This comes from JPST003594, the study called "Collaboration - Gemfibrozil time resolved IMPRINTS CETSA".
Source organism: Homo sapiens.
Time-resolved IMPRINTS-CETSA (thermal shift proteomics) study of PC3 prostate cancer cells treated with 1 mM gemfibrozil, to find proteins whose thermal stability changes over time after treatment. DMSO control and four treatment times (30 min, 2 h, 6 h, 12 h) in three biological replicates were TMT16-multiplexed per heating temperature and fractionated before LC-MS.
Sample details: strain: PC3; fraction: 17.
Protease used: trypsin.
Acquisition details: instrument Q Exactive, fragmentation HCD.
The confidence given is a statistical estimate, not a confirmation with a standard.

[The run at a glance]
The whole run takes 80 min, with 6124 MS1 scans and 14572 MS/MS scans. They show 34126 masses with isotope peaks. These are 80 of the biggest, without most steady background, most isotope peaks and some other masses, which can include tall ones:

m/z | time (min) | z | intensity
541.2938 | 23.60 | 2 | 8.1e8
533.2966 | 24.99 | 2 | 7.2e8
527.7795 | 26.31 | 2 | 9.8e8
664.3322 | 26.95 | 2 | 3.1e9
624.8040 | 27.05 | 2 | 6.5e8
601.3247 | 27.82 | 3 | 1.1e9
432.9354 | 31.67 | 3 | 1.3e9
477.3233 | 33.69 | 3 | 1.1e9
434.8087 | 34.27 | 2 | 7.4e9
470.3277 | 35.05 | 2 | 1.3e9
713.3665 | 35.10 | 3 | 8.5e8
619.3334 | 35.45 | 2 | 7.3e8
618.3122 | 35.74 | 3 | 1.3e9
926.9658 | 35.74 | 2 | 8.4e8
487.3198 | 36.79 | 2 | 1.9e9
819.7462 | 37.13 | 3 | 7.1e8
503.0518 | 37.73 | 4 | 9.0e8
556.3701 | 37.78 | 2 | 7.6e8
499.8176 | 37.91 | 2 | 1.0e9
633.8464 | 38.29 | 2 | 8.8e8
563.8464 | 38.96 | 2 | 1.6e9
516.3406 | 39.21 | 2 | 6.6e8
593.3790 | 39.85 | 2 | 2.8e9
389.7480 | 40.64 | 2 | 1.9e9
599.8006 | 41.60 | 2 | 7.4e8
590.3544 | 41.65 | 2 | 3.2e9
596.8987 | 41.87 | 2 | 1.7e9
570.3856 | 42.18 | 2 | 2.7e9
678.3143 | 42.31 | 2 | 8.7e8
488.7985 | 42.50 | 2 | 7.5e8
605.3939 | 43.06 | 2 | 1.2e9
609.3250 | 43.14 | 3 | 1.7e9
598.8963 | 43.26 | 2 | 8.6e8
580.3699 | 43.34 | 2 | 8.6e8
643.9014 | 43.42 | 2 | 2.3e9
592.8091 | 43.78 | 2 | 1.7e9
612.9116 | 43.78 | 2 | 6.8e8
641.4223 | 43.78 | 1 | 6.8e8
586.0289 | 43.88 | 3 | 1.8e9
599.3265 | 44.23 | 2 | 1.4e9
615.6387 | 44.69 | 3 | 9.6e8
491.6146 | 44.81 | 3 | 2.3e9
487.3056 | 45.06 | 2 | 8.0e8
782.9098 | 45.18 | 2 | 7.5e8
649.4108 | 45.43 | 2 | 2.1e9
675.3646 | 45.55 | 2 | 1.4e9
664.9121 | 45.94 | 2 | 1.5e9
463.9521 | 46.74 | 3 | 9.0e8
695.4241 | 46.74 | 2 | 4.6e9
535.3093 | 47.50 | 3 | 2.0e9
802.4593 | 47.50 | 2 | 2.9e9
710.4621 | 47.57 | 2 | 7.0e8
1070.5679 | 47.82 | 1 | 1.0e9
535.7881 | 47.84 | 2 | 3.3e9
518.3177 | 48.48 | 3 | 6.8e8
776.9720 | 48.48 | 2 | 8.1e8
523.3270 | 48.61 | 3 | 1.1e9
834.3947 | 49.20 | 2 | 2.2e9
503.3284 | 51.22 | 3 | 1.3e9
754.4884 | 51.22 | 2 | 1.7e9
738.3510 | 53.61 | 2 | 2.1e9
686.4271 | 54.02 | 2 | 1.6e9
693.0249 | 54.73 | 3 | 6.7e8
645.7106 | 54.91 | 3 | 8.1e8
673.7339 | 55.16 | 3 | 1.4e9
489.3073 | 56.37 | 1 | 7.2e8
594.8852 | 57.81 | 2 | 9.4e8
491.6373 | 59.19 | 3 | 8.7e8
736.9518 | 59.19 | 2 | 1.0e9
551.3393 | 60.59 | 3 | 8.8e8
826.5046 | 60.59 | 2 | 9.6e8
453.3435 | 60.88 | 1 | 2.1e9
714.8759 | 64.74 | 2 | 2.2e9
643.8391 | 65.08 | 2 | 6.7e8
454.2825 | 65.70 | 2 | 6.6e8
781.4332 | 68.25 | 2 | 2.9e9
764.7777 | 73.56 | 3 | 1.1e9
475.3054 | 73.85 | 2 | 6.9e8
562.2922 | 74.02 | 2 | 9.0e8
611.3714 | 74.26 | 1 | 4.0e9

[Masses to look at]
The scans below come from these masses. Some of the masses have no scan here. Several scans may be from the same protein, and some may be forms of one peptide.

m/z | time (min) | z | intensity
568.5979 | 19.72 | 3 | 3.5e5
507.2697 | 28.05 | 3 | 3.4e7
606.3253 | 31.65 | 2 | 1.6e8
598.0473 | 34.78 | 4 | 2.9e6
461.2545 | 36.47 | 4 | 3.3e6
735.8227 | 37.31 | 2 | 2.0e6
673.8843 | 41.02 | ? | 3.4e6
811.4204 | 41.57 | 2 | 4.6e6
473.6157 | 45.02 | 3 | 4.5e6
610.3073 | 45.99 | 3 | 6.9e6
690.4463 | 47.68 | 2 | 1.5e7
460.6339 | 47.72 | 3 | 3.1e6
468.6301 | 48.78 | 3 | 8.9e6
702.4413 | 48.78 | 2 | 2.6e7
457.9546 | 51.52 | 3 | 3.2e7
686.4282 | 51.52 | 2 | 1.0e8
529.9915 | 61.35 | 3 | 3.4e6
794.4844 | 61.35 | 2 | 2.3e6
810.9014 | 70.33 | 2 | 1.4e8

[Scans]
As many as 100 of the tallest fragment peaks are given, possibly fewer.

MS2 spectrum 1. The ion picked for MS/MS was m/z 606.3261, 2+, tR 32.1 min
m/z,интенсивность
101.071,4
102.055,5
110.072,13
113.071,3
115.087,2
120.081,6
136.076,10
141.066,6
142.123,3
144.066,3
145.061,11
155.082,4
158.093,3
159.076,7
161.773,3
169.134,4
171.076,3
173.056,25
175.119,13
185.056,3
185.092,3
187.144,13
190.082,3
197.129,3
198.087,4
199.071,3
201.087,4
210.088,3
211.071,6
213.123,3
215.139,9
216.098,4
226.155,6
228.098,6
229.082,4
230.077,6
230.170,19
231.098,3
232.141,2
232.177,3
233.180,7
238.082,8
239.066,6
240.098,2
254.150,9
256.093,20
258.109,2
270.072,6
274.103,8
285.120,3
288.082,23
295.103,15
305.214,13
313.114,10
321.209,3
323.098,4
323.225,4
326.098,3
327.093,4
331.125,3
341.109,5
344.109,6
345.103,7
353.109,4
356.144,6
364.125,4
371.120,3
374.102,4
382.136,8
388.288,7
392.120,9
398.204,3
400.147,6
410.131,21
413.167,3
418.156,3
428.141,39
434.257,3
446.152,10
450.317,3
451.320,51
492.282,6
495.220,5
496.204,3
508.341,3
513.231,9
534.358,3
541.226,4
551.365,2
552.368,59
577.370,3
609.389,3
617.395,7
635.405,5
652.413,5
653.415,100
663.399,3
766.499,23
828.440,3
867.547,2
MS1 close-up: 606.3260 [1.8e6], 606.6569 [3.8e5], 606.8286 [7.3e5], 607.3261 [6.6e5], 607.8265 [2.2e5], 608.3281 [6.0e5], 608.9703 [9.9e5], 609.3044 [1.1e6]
Ranked matches: {"DGDGTITTK(tmtpro)": 0.99}
Protein: Calmodulin-1 (CALM1, P0DP23)
Peak labels: 653.415: y3 | 552.368: y2 | 451.320: y1 | 428.141: b5-H2O | 173.056: b2 | 766.499: y4 | 288.082: b3 | 256.093: int(DGT-H2O) | 305.214: tag ion | 187.144: int(TI-CO) | 145.061: a2 | 446.152: b5 | 215.139: int(TI) | 274.103: int(DGT) | 345.103: b4 | 159.076: int(GT) | 230.077: int(GDG) | 141.066: int(GT-H2O) | 270.072: b3-H2O | 635.405: y3-H2O | 327.093: b4-H2O | 541.226: b6-H2O | 197.129: int(TI-H2O) | 534.358: y2-H2O | 418.156: a5 | 331.125: int(GDGT) | 867.547: y5

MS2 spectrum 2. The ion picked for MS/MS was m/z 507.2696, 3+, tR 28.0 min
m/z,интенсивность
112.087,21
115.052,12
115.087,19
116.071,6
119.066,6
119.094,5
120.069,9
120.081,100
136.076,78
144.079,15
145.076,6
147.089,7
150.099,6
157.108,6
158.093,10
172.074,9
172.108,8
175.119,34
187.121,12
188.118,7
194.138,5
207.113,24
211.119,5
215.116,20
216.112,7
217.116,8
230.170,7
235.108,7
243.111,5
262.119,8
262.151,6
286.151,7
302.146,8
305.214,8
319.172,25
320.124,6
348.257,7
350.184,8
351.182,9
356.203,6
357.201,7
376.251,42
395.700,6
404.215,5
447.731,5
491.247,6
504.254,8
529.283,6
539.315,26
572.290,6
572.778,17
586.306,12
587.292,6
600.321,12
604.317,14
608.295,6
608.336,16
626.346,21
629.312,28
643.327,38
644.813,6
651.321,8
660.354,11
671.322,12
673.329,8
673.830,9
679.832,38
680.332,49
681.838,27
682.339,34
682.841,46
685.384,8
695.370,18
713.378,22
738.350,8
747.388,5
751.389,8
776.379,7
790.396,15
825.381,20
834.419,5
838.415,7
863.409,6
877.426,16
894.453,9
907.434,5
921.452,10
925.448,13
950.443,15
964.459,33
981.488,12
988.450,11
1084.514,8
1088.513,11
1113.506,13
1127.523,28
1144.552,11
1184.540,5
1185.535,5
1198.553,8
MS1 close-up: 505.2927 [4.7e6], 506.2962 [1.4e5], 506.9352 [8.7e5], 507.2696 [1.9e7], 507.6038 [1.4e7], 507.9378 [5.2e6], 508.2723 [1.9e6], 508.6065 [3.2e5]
Ranked matches: {"(tmtpro)-AYSSFGGGR(me)GSR": 0.85}
Protein: Eukaryotic translation initiation factor 4H (EIF4H, Q15056)
Peak labels: 120.081: imm F | 136.076: imm Y | 376.251: b1 | 643.327: y7-NH3 | 175.119: y1 | 964.459: y10-NH3 | 1127.523: y11-NH3 | 539.315: b2 | 319.172: y3 | 207.113: int(SF-CO) | 713.378: b4 | 626.346: b3 | 112.087: imm R-NH3 | 695.370: b4-H2O | 572.778: y11 2+ | 608.336: b3-H2O | 877.426: y9-NH3 | 790.396: y8-NH3 | 586.306: y6-NH3 | 981.488: y10 | 1144.552: y11 | 660.354: y7 | 158.093: y1-NH3 | 172.074: int(GGG) | 894.453: y9 | 262.119: int(FGG) | 685.384: a4 | 305.214: tag ion | 302.146: y3-NH3 | 348.257: a1 | 235.108: int(SF) | 395.700: y8-NH3 2+ | 262.151: y2 | 157.108: y1-H2O | 529.283: y5-NH3 | 491.247: y10 2+ | 447.731: y9 2+ | 404.215: y8 2+

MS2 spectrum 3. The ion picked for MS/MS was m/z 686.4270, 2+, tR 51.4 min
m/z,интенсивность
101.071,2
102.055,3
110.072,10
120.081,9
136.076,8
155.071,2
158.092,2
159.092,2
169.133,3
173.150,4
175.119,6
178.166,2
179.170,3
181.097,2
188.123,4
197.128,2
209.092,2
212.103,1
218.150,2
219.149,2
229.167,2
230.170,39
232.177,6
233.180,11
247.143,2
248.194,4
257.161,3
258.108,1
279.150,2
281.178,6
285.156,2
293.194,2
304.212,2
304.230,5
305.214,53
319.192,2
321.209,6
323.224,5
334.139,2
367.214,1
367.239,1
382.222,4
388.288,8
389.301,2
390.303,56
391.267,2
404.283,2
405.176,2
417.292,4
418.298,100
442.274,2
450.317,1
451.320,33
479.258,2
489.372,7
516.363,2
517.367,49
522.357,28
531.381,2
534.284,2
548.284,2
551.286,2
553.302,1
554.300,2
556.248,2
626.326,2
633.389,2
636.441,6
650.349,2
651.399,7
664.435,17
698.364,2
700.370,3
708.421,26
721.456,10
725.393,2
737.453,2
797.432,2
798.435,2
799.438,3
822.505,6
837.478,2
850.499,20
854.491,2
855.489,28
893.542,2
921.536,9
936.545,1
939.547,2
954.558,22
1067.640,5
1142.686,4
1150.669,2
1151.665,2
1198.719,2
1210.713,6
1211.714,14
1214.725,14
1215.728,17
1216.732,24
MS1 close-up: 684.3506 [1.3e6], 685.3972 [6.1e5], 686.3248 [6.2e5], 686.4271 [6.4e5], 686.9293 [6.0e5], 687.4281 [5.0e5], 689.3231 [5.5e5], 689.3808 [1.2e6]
Ranked matches: {"(tmtpro)-IVFGEAK(tmtpro)": 0.99}
Protein: Nascent polypeptide-associated complex subunit alpha (NACA, Q13765) (or a close relative)
Peak labels: 418.298: b1 | 390.303: a1 | 305.214: tag ion | 517.367: b2 | 451.320: y1 | 522.357: y2 | 855.489: y5 | 708.421: y4 | 954.558: y6 | 850.499: b5 | 664.435: b3 | 721.456: b4 | 921.536: b6 | 120.081: imm F | 651.399: y3 | 489.372: a2 | 636.441: a3 | 822.505: a5 | 102.055: imm E | 219.149: int(VF-CO) | 247.143: int(VF) | 334.139: int(FGE) | 633.389: y3-H2O | 837.478: y5-H2O | 893.542: a6 | 405.176: int(FGEA) | 936.545: y6-H2O | 258.108: int(GEA)

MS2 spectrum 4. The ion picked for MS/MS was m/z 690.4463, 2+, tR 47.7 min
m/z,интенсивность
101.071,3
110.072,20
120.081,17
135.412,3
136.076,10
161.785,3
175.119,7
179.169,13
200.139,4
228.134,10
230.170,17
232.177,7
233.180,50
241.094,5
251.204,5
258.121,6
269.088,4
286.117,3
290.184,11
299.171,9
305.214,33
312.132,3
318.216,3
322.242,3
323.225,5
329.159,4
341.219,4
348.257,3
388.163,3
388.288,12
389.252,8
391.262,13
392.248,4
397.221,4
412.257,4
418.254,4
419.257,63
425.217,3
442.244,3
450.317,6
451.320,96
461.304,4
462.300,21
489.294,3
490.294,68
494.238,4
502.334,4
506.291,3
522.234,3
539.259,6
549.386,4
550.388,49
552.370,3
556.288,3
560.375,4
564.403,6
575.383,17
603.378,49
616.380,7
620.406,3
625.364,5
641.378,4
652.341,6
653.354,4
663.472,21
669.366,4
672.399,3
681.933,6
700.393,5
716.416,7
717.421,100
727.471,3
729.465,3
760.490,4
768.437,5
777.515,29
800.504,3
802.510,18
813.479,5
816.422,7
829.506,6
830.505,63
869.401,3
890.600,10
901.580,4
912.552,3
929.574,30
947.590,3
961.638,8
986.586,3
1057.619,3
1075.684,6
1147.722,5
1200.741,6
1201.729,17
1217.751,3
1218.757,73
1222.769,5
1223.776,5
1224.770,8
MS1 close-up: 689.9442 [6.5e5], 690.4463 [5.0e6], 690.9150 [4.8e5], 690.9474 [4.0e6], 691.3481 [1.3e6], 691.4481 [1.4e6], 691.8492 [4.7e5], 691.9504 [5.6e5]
Ranked matches: {"(tmtpro)-NALNIVK(tmtpro)": 0.99}
Protein: C-Jun-amino-terminal kinase-interacting protein 4 (SPAG9, O60271)
Peak labels: 717.421: b4 | 451.320: y1 | 490.294: b2 | 419.257: b1 | 830.505: b5 | 603.378: b3 | 550.388: y2 | 305.214: tag ion | 929.574: b6 | 777.515: y4 | 663.472: y3 | 462.300: a2 | 802.510: a5 | 575.383: a3 | 391.262: a1 | 890.600: y5 | 228.134: int(LN) | 299.171: int(ALN) | 961.638: y6 | 681.933: prec-NH3 2+ | 700.393: b4-NH3 | 813.479: b5-NH3 | 412.257: int(ALNI) | 901.580: a6 | 200.139: int(LN-CO) | 760.490: y4-NH3 | 341.219: int(LNI) | 912.552: b6-NH3

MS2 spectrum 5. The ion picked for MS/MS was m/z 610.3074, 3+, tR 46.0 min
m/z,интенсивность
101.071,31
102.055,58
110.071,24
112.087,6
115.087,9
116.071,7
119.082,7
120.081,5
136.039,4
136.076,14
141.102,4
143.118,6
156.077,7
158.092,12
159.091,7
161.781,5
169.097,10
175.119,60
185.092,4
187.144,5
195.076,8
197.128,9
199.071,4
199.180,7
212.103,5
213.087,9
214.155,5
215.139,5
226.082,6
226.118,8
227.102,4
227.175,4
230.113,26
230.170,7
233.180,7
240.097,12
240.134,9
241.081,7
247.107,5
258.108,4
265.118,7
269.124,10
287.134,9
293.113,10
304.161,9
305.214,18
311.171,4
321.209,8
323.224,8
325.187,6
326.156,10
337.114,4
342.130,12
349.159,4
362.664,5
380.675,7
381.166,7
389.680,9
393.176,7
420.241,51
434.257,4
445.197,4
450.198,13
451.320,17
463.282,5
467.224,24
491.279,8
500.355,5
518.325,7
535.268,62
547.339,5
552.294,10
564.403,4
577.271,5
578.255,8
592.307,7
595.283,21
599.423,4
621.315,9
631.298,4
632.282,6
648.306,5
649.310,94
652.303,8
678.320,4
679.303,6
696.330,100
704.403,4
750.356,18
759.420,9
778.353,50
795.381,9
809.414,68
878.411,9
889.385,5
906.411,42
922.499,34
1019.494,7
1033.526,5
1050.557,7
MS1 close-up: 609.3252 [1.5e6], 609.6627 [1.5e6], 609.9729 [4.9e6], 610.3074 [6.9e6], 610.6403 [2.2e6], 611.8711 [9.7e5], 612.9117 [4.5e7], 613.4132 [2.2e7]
Ranked matches: {"(tmtpro)-DDNEQLITQYER as its M+1 isotope": 0.99}
Protein: C-Jun-amino-terminal kinase-interacting protein 4 (SPAG9, O60271)
Peak labels: 696.330: y5 | 649.310: b3 | 809.414: y6 | 535.268: b2 | 175.119: y1 | 102.055: imm E | 420.241: b1 | 778.353: b4 | 906.411: b5 | 922.499: y7 | 101.071: imm Q | 230.113: int(TQ) | 467.224: y3 | 595.283: y4 | 750.356: a4 | 305.214: tag ion | 136.076: imm Y | 450.198: y3-NH3 | 158.092: y1-NH3 | 240.097: int(EQ-H2O) | 293.113: int(YE) | 287.134: y2-NH3 | 197.128: int(IT-H2O) | 878.411: a5 | 621.315: a3 | 304.161: y2 | 578.255: y4-NH3 | 199.180: int(LI-CO) | 1050.557: y8 | 1019.494: b6 | 393.176: int(TQY) | 265.118: int(YE-CO) | 112.087: imm R-NH3 | 679.303: y5-NH3 | 632.282: b3-NH3 | 889.385: b5-NH3 | 187.144: int(IT-CO) | 215.139: int(IT) | 212.103: int(TQ-H2O) | 577.271: y4-H2O | 1033.526: y8-NH3 | 227.175: int(LI) | 258.108: int(EQ) | 678.320: y5-H2O | 631.298: b3-H2O

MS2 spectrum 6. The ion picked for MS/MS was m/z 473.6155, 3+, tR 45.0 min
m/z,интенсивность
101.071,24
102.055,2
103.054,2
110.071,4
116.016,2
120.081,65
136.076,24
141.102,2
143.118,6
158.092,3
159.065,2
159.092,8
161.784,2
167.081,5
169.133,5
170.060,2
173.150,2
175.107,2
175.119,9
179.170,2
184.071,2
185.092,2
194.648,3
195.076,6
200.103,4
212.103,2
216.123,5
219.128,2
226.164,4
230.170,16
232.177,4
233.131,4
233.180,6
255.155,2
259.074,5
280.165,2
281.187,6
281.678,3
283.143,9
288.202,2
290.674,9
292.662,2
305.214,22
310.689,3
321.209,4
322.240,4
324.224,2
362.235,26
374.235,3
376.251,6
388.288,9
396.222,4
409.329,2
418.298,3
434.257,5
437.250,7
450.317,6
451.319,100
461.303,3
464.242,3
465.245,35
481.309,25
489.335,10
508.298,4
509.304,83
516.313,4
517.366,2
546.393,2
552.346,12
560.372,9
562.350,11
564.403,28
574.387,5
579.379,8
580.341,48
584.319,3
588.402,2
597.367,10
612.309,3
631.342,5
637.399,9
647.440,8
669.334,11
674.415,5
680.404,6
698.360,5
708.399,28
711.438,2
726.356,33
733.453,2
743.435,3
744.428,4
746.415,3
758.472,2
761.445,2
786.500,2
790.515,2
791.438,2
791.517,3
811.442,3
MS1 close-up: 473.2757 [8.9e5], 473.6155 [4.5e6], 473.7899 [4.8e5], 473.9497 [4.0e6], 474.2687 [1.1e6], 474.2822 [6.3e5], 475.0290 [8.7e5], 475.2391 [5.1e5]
Ranked matches: {"(tmtpro)-GFAQM(ox)LK(tmtpro)": 0.99}
Protein: T-complex protein 1 subunit theta (CCT8, P50990)
Peak labels: 451.319: y1 | 509.304: b2 | 120.081: imm F | 580.341: b3 | 708.399: b4 | 564.403: y2 | 362.235: b1 | 481.309: a2 | 101.071: imm Q | 305.214: tag ion | 552.346: a3 | 647.440: y3-CH4SO | 680.404: a4 | 200.103: int(AQ) | 226.164: y1 2+ | 711.438: y3 | 546.393: y2-H2O | 791.438: b5-CH4SO

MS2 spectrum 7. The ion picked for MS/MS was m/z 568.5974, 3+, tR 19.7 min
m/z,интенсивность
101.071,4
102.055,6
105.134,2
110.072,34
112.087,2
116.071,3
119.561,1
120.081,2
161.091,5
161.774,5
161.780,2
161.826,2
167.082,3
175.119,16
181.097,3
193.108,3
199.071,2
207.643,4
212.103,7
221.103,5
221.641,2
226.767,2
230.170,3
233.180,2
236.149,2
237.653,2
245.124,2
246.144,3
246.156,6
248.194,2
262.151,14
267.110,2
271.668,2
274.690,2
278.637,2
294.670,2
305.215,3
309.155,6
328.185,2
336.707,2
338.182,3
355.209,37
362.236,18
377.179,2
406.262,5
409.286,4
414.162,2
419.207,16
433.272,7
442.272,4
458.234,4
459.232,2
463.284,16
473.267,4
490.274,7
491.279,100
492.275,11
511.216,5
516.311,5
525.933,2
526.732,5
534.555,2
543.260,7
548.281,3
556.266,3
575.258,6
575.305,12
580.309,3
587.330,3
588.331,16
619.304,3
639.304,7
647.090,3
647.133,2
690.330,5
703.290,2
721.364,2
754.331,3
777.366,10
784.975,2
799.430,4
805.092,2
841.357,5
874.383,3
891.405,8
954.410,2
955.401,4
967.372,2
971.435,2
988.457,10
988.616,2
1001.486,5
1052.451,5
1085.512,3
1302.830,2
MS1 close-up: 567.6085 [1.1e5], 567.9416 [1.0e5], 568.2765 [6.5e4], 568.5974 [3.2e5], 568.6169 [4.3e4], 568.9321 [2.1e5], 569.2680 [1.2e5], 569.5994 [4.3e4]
Ranked matches: {"(tmtpro)-GEPPNSDM(ox)HPM(ox)R": 0.99}
Protein: Serine/threonine-protein kinase 26 (STK26, Q9P289)
Peak labels: 491.279: b2 | 355.209: y3-CH4SO | 110.072: imm H | 362.236: b1 | 588.331: b3 | 463.284: a2 | 175.119: y1 | 419.207: y3 | 639.304: y5-CH4SO | 212.103: int(PN) | 102.055: imm E | 309.155: int(PPN) | 841.357: y7-CH4SO | 511.216: int(PPNSD) | 1052.451: y9-CH4SO | 1001.486: b7 | 955.401: y8-CH4SO | 473.267: b2-H2O | 799.430: b5 | 305.215: tag ion | 754.331: y6-CH4SO | 556.266: y4 | 414.162: int(PNSD) | 112.087: imm R-NH3 | 278.637: y4 2+

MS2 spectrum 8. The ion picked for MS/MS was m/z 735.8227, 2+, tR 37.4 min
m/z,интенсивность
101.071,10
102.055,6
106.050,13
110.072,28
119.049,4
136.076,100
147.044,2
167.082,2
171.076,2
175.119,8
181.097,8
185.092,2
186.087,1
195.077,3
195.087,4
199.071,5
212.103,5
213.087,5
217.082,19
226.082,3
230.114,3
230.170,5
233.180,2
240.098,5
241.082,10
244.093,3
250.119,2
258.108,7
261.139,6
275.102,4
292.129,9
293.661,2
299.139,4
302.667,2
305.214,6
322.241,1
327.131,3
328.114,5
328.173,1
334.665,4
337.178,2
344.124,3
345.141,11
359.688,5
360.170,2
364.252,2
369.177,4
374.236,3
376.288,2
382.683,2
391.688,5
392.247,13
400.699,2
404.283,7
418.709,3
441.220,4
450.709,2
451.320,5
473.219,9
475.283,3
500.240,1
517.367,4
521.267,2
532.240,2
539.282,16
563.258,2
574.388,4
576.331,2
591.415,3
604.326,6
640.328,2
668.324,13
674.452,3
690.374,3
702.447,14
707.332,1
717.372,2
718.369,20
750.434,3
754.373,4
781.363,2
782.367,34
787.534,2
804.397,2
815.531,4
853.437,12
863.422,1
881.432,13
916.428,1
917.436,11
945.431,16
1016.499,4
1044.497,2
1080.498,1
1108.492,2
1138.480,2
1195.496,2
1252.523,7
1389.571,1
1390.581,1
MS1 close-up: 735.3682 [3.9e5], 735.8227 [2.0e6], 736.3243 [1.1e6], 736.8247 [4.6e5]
Ranked matches: {"(tmtpro)-SM(ox)ENYYQES": 0.99}
Protein: ATP-dependent DNA helicase Q1 (RECQL, P46063)
Peak labels: 136.076: imm Y | 782.367: b4 | 718.369: b4-CH4SO | 217.082: y2-H2O | 945.431: b5 | 539.282: b2 | 668.324: b3 | 881.432: b5-CH4SO | 106.050: y1 | 392.247: b1 | 345.141: y3-H2O | 917.436: a5 | 101.071: imm Q | 604.326: b3-CH4SO | 102.055: imm E | 305.214: tag ion | 754.373: a4 | 475.283: b2-CH4SO | 1044.497: b6-CH4SO | 1108.492: b6 | 364.252: a1 | 521.267: b2-H2O | 640.328: a3 | 1080.498: a6

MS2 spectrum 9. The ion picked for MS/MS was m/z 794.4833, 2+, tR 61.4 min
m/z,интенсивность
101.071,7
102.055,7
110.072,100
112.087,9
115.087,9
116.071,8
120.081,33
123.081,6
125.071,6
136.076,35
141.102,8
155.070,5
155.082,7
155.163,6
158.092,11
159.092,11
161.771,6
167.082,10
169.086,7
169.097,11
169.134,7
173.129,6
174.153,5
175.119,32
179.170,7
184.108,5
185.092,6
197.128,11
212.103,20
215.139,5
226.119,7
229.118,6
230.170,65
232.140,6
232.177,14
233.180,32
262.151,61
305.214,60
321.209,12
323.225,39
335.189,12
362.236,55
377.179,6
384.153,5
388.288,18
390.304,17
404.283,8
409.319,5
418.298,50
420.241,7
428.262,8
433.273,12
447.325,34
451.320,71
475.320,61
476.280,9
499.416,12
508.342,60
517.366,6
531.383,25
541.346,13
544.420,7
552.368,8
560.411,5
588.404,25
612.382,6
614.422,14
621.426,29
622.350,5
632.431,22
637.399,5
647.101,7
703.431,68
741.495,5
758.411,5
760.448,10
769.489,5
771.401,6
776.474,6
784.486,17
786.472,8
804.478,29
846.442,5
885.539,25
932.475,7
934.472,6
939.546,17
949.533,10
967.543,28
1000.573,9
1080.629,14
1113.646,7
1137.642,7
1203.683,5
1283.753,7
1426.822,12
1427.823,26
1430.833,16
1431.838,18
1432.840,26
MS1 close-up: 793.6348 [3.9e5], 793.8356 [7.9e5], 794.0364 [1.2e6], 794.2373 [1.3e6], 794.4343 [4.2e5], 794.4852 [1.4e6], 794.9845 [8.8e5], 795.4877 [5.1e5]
Ranked matches: {"(tmtpro)-GILDTYLGK(tmtpro)": 0.99}
Protein: T-complex protein 1 subunit theta (CCT8, P50990)
Peak labels: 451.320: y1 | 703.431: b4 | 475.320: b2 | 305.214: tag ion | 508.342: y2 | 362.236: b1 | 136.076: imm Y | 447.325: a2 | 804.478: b5 | 621.426: y3 | 967.543: b6 | 885.539: y5 | 588.404: b3 | 939.546: a6 | 784.486: y4 | 1080.629: b7 | 949.533: b6-H2O | 1000.573: y6 | 786.472: b5-H2O | 1113.646: y7 | 1137.642: b8 | 560.411: a3

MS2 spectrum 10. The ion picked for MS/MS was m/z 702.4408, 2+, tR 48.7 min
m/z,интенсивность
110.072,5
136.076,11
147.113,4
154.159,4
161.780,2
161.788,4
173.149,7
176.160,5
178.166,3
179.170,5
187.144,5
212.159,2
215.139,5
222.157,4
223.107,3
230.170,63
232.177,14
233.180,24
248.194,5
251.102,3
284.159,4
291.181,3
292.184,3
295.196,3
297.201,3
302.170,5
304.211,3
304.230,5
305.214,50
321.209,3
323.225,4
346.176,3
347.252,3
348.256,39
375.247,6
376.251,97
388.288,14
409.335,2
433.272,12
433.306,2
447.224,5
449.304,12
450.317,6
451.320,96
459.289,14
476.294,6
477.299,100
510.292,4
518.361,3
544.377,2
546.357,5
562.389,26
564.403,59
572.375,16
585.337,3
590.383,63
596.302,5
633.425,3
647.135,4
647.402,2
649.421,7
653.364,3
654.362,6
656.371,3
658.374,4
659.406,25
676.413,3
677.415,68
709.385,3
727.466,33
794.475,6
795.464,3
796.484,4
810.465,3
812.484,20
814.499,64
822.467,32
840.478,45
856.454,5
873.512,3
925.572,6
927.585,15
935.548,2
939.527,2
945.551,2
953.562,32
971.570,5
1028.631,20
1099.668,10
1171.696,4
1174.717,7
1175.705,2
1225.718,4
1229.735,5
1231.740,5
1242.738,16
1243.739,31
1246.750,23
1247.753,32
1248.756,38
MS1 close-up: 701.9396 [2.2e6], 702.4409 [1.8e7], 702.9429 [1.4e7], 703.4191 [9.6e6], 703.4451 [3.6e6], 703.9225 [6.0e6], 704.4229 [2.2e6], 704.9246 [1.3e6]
Ranked matches: {"(tmtpro)-ATISYLK(tmtpro)": 0.99}
Protein: ATP-dependent DNA helicase Q1 (RECQL, P46063) (or a close relative)
Peak labels: 477.299: b2 | 376.251: b1 | 451.320: y1 | 677.415: b4 | 814.499: y4 | 590.383: b3 | 564.403: y2 | 305.214: tag ion | 840.478: b5 | 348.256: a1 | 727.466: y3 | 953.562: b6 | 822.467: b5-H2O | 562.389: a3 | 659.406: b4-H2O | 812.484: a5 | 1028.631: y6 | 572.375: b3-H2O | 927.585: y5 | 459.289: b2-H2O | 449.304: a2 | 136.076: imm Y | 649.421: a4 | 925.572: a6 | 302.170: int(TIS) | 187.144: int(TI-CO) | 215.139: int(TI) | 284.159: int(TIS-H2O) | 796.484: y4-H2O | 223.107: int(SY-CO) | 251.102: int(SY) | 935.548: b6-H2O | 433.306: y1-H2O

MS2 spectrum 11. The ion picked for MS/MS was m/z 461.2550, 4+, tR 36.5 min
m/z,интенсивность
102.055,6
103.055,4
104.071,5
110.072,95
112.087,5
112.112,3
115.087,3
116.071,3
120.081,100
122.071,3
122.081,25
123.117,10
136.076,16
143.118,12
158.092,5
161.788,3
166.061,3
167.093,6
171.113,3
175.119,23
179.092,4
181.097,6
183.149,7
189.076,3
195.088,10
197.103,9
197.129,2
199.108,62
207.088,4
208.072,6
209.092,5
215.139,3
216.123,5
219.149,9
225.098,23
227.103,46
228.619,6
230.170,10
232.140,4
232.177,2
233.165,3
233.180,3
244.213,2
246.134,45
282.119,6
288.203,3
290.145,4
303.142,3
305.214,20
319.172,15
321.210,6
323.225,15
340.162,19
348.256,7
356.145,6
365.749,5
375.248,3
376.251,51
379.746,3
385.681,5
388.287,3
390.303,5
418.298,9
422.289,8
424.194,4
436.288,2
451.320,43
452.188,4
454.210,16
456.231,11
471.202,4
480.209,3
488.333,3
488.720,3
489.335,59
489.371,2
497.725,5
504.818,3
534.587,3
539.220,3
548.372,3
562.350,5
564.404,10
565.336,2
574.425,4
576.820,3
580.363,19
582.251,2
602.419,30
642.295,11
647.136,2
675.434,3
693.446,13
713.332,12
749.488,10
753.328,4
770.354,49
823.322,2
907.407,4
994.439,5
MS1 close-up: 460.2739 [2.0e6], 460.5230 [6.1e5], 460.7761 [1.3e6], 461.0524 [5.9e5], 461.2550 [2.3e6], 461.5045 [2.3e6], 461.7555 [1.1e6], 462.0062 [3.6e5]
Ranked matches: {"(tmtpro)-ALIFVSHGAGEHSGR": 0.99}
Protein: Monoglyceride lipase (MGLL, Q99685)
Peak labels: 120.081: imm F | 110.072: imm H | 489.335: b2 | 376.251: b1 | 770.354: y8 | 602.419: b3 | 175.119: y1 | 225.098: int(SH) | 305.214: tag ion | 454.210: y9 2+ | 319.172: y3 | 713.332: y7 | 456.231: y4 | 642.295: y6 | 749.488: b4 | 195.088: int(HG) | 197.103: int(SH-CO) | 348.256: a1 | 282.119: int(SHG) | 102.055: imm E | 167.093: int(HG-CO) | 228.619: y4 2+ | 112.087: imm R-NH3 | 497.725: y10 2+ | 158.092: y1-NH3 | 994.439: y10 | 385.681: y8 2+ | 232.140: y2 | 207.088: int(SH-H2O) | 753.328: y8-NH3 | 907.407: y9 | 574.425: a3 | 303.142: y9 3+ | 488.720: y10-H2O 2+ | 565.336: b8 2+

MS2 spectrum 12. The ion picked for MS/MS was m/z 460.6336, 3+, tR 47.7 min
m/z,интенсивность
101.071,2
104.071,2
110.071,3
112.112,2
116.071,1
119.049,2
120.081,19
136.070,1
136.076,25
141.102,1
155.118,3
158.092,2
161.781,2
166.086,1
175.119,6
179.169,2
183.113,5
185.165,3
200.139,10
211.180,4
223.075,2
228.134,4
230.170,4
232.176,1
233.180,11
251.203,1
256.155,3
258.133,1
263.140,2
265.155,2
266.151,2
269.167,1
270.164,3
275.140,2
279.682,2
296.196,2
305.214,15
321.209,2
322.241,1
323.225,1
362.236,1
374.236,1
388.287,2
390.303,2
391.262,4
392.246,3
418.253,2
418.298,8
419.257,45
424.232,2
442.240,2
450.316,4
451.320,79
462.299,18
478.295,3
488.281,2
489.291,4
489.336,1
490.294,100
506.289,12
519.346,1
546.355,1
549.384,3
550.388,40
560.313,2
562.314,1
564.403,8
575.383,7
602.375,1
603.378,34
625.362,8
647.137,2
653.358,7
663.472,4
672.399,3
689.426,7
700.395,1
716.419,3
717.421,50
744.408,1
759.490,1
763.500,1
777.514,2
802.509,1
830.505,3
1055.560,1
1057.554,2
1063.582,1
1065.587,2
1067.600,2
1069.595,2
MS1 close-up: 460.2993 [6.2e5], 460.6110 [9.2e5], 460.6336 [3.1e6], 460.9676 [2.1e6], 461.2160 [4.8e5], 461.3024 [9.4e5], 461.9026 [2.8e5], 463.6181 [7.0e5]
The same neutral mass as scan 4, at another charge and at about the same time. The peaks in common include that scan's b2, b3, b4, b5, y1, y2, y3 and y4.
Ranked matches: {"(tmtpro)-NALNIVK(tmtpro)": 0.99}
Protein: C-Jun-amino-terminal kinase-interacting protein 4 (SPAG9, O60271)
Peak labels: 490.294: b2 | 451.320: y1 | 717.421: b4 | 419.257: b1 | 550.388: y2 | 603.378: b3 | 462.299: a2 | 305.214: tag ion | 200.139: int(LN-CO) | 575.383: a3 | 689.426: a4 | 228.134: int(LN) | 391.262: a1 | 663.472: y3 | 830.505: b5 | 777.514: y4 | 700.395: b4-NH3 | 802.509: a5

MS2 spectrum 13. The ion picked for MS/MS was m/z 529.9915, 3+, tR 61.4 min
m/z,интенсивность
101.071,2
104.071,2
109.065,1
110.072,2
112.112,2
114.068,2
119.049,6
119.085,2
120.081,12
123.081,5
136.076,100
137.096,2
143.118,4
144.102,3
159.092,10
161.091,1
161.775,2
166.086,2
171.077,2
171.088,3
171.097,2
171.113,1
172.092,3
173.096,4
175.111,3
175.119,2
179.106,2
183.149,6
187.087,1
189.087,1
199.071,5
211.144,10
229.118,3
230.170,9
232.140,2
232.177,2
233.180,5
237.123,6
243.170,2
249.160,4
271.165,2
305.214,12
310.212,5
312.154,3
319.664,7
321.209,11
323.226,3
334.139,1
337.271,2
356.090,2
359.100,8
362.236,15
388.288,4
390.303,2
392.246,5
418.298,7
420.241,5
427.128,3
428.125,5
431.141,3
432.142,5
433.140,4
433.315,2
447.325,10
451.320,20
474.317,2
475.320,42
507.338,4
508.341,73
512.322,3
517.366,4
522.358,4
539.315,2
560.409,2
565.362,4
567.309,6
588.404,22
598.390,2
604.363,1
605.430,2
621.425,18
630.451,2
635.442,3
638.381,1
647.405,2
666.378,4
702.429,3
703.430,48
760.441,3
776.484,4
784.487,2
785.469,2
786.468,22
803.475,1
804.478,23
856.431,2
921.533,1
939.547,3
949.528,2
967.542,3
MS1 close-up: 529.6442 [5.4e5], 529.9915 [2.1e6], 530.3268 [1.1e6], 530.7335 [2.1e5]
Same neutral mass as scan 9, in a different charge state and at about the same time. Recurring here: scan 9's b3, b4, b5, b6, y1, y2, y3 and y4.
Ranked matches: {"(tmtpro)-GILDTYLGK(tmtpro)": 0.99}
Protein: T-complex protein 1 subunit theta (CCT8, P50990)
Peak labels: 136.076: imm Y | 508.341: y2 | 703.430: b4 | 475.320: b2 | 804.478: b5 | 588.404: b3 | 786.468: b5-H2O | 451.320: y1 | 621.425: y3 | 362.236: b1 | 305.214: tag ion | 447.325: a2 | 143.118: int(LG-CO) | 776.484: a5 | 939.547: a6 | 229.118: int(LD) | 967.542: b6 | 784.487: y4 | 560.409: a3 | 949.528: b6-H2O | 171.113: int(LG)

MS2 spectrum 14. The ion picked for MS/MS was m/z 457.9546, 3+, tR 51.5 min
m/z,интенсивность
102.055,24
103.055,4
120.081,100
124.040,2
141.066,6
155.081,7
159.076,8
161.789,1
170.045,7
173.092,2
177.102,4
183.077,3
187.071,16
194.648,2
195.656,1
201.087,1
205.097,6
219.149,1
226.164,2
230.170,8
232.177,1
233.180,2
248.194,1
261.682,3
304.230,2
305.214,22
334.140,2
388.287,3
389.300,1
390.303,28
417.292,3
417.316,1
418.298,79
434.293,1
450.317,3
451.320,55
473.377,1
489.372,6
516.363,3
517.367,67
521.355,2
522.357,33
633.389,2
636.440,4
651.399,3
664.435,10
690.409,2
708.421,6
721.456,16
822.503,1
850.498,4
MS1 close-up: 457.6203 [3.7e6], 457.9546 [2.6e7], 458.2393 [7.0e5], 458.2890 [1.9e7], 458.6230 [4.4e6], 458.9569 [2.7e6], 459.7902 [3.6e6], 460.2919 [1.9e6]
The same neutral mass as scan 3, in a different charge state and at about the same time. The peaks in common include that scan's b2, b3, b4, b5, y1, y2, y3 and y4.
Ranked matches: {"(tmtpro)-IVFGEAK(tmtpro)": 0.99}
Protein: Nascent polypeptide-associated complex subunit alpha (NACA, Q13765) (or a close relative)
Peak labels: 120.081: imm F | 418.298: b1 | 517.367: b2 | 451.320: y1 | 522.357: y2 | 390.303: a1 | 102.055: imm E | 305.214: tag ion | 721.456: b4 | 187.071: int(GE) | 664.435: b3 | 159.076: int(GE-CO) | 708.421: y4 | 489.372: a2 | 205.097: int(FG) | 636.440: a3 | 177.102: int(FG-CO) | 850.498: b5 | 261.682: y2 2+ | 651.399: y3 | 183.077: int(EA-H2O) | 226.164: y1 2+ | 334.140: int(FGE) | 633.389: y3-H2O | 690.409: y4-H2O | 173.092: int(EA-CO) | 822.503: a5 | 434.293: y1-NH3 | 201.087: int(EA)

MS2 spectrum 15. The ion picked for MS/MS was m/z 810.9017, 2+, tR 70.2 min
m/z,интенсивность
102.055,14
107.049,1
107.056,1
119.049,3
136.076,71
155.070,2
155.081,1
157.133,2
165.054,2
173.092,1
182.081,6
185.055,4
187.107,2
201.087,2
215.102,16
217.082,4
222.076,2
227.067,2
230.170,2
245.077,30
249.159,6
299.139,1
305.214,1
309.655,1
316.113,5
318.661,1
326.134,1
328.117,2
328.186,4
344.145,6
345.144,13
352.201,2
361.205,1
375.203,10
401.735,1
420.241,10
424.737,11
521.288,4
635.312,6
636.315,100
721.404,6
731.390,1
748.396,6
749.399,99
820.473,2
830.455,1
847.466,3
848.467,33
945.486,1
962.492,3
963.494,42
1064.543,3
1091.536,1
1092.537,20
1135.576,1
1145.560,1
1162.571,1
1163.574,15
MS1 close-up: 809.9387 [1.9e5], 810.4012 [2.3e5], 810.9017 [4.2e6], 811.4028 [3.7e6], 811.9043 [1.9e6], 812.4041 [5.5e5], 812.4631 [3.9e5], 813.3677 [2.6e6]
Ranked matches: {"(tmtpro)-DTDIVDEAIYY": 0.99}
Protein: Actin-related protein 2/3 complex subunit 3 (ARPC3, O15145)
Peak labels: 636.315: b3 | 749.399: b4 | 136.076: imm Y | 963.494: b6 | 848.467: b5 | 245.077: int(DE) | 1092.537: b7 | 215.102: int(VD) | 1163.574: b8 | 102.055: imm E | 345.144: y2 | 420.241: b1 | 344.145: int(VDE) | 182.081: y1 | 721.404: a4 | 316.113: int(DEA) | 217.082: int(TD) | 521.288: b2 | 328.186: int(DIV) | 1064.543: a7 | 820.473: a5 | 187.107: int(VD-CO) | 201.087: int(EA) | 227.067: int(DE-H2O) | 1135.576: a8 | 305.214: tag ion | 173.092: int(EA-CO) | 731.390: b4-H2O | 1145.560: b8-H2O | 945.486: b6-H2O | 326.134: int(VDE-H2O) | 830.455: b5-H2O

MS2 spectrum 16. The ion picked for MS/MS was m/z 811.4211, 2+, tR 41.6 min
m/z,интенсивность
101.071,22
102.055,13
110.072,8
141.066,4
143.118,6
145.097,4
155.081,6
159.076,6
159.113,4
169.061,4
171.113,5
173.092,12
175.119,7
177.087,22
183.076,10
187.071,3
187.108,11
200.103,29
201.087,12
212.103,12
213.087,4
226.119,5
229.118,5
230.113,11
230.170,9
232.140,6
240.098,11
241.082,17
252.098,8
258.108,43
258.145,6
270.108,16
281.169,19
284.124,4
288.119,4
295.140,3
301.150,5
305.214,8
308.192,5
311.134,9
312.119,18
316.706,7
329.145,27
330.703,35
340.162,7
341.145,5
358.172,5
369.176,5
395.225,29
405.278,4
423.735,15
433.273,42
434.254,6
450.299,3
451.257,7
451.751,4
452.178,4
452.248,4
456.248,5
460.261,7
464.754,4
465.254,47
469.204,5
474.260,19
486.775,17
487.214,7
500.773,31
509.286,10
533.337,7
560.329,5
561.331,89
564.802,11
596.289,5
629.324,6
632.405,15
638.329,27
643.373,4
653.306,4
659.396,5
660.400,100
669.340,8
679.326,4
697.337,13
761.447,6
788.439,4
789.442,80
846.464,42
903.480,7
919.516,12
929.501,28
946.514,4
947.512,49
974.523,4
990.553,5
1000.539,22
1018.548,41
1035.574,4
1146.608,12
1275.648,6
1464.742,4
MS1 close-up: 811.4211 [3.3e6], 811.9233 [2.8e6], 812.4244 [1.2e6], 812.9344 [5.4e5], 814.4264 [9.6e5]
Ranked matches: {"(tmtpro)-QQVEGTAQEAVSA": 0.99}
Protein: Adipogenesis regulatory factor (ADIRF, Q15847)
Peak labels: 660.400: b3 | 561.331: b2 | 789.442: b4 | 947.512: b6 | 258.108: int(QE) | 433.273: b1 | 846.464: b5 | 1018.548: b7 | 200.103: int(AQ) | 929.501: b6-H2O | 329.145: int(AQE) | 101.071: imm Q | 177.087: y2 | 1000.539: b7-H2O | 270.108: int(EGT-H2O) | 632.405: a3 | 102.055: imm E | 919.516: a6 | 201.087: int(EA) | 173.092: int(TA) | 212.103: int(GTA-H2O) | 1146.608: b8 | 240.098: int(QE-H2O) | 187.108: int(VS) | 230.113: int(GTA) | 183.076: int(EA-H2O) | 311.134: int(AQE-H2O) | 305.214: tag ion | 533.337: a2 | 159.076: y2-H2O | 761.447: a4 | 143.118: int(AV-CO) | 1275.648: b9 | 258.145: y3-H2O | 155.081: int(TA-H2O) | 171.113: int(AV) | 358.172: int(GTAQ) | 301.150: int(TAQ) | 990.553: a7 | 229.118: int(VE) | 405.278: a1 | 169.061: int(EG-H2O) | 159.113: int(VS-CO) | 288.119: int(EGT) | 643.373: b3-NH3 | 145.097: int(TA-CO) | 187.071: int(EG)

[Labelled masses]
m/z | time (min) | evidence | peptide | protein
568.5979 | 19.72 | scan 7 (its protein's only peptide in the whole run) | (tmtpro)-GEPPNSDM(ox)HPM(ox)R | STK26 (rests on one peptide)
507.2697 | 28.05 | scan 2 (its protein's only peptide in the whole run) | (tmtpro)-AYSSFGGGR(me)GSR | EIF4H (rests on one peptide)
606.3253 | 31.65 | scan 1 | DGDGTITTK(tmtpro) | CALM1
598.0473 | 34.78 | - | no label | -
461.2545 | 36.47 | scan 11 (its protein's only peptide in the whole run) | (tmtpro)-ALIFVSHGAGEHSGR | MGLL (rests on one peptide)
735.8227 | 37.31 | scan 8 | (tmtpro)-SM(ox)ENYYQES | RECQL
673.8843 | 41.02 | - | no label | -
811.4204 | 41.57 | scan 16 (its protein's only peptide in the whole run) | (tmtpro)-QQVEGTAQEAVSA | ADIRF (rests on one peptide)
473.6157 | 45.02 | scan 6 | (tmtpro)-GFAQM(ox)LK(tmtpro) | CCT8
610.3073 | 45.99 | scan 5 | (tmtpro)-DDNEQLITQYER as its M+1 isotope | SPAG9
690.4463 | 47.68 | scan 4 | (tmtpro)-NALNIVK(tmtpro) | SPAG9
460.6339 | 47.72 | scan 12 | (tmtpro)-NALNIVK(tmtpro) | SPAG9
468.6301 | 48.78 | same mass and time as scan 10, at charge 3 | (tmtpro)-ATISYLK(tmtpro) | RECQL (or a close relative)
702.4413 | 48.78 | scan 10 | (tmtpro)-ATISYLK(tmtpro) | RECQL (or a close relative)
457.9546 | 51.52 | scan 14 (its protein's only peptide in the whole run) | (tmtpro)-IVFGEAK(tmtpro) | NACA (or a close relative) (rests on one peptide)
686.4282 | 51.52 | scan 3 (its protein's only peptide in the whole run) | (tmtpro)-IVFGEAK(tmtpro) | NACA (or a close relative) (rests on one peptide)
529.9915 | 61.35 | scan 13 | (tmtpro)-GILDTYLGK(tmtpro) | CCT8
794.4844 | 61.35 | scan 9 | (tmtpro)-GILDTYLGK(tmtpro) | CCT8
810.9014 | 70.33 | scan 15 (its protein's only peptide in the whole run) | (tmtpro)-DTDIVDEAIYY | ARPC3 (rests on one peptide)

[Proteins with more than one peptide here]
- Scans 4, 5 and 12: 2 peptides of C-Jun-amino-terminal kinase-interacting protein 4 (SPAG9, O60271). These scans cover residues 80-91 and 425-431 of its 1321 residues.
- Scans 6, 9 and 13: 2 peptides of T-complex protein 1 subunit theta (CCT8, P50990). These scans cover residues 10-16 and 496-504 of its 548 residues.
- Scans 8 and 10: 2 peptides of ATP-dependent DNA helicase Q1 (RECQL, P46063). These scans cover residues 394-402 and 565-571 of its 649 residues. 1 of the peptides could also come from a close relative.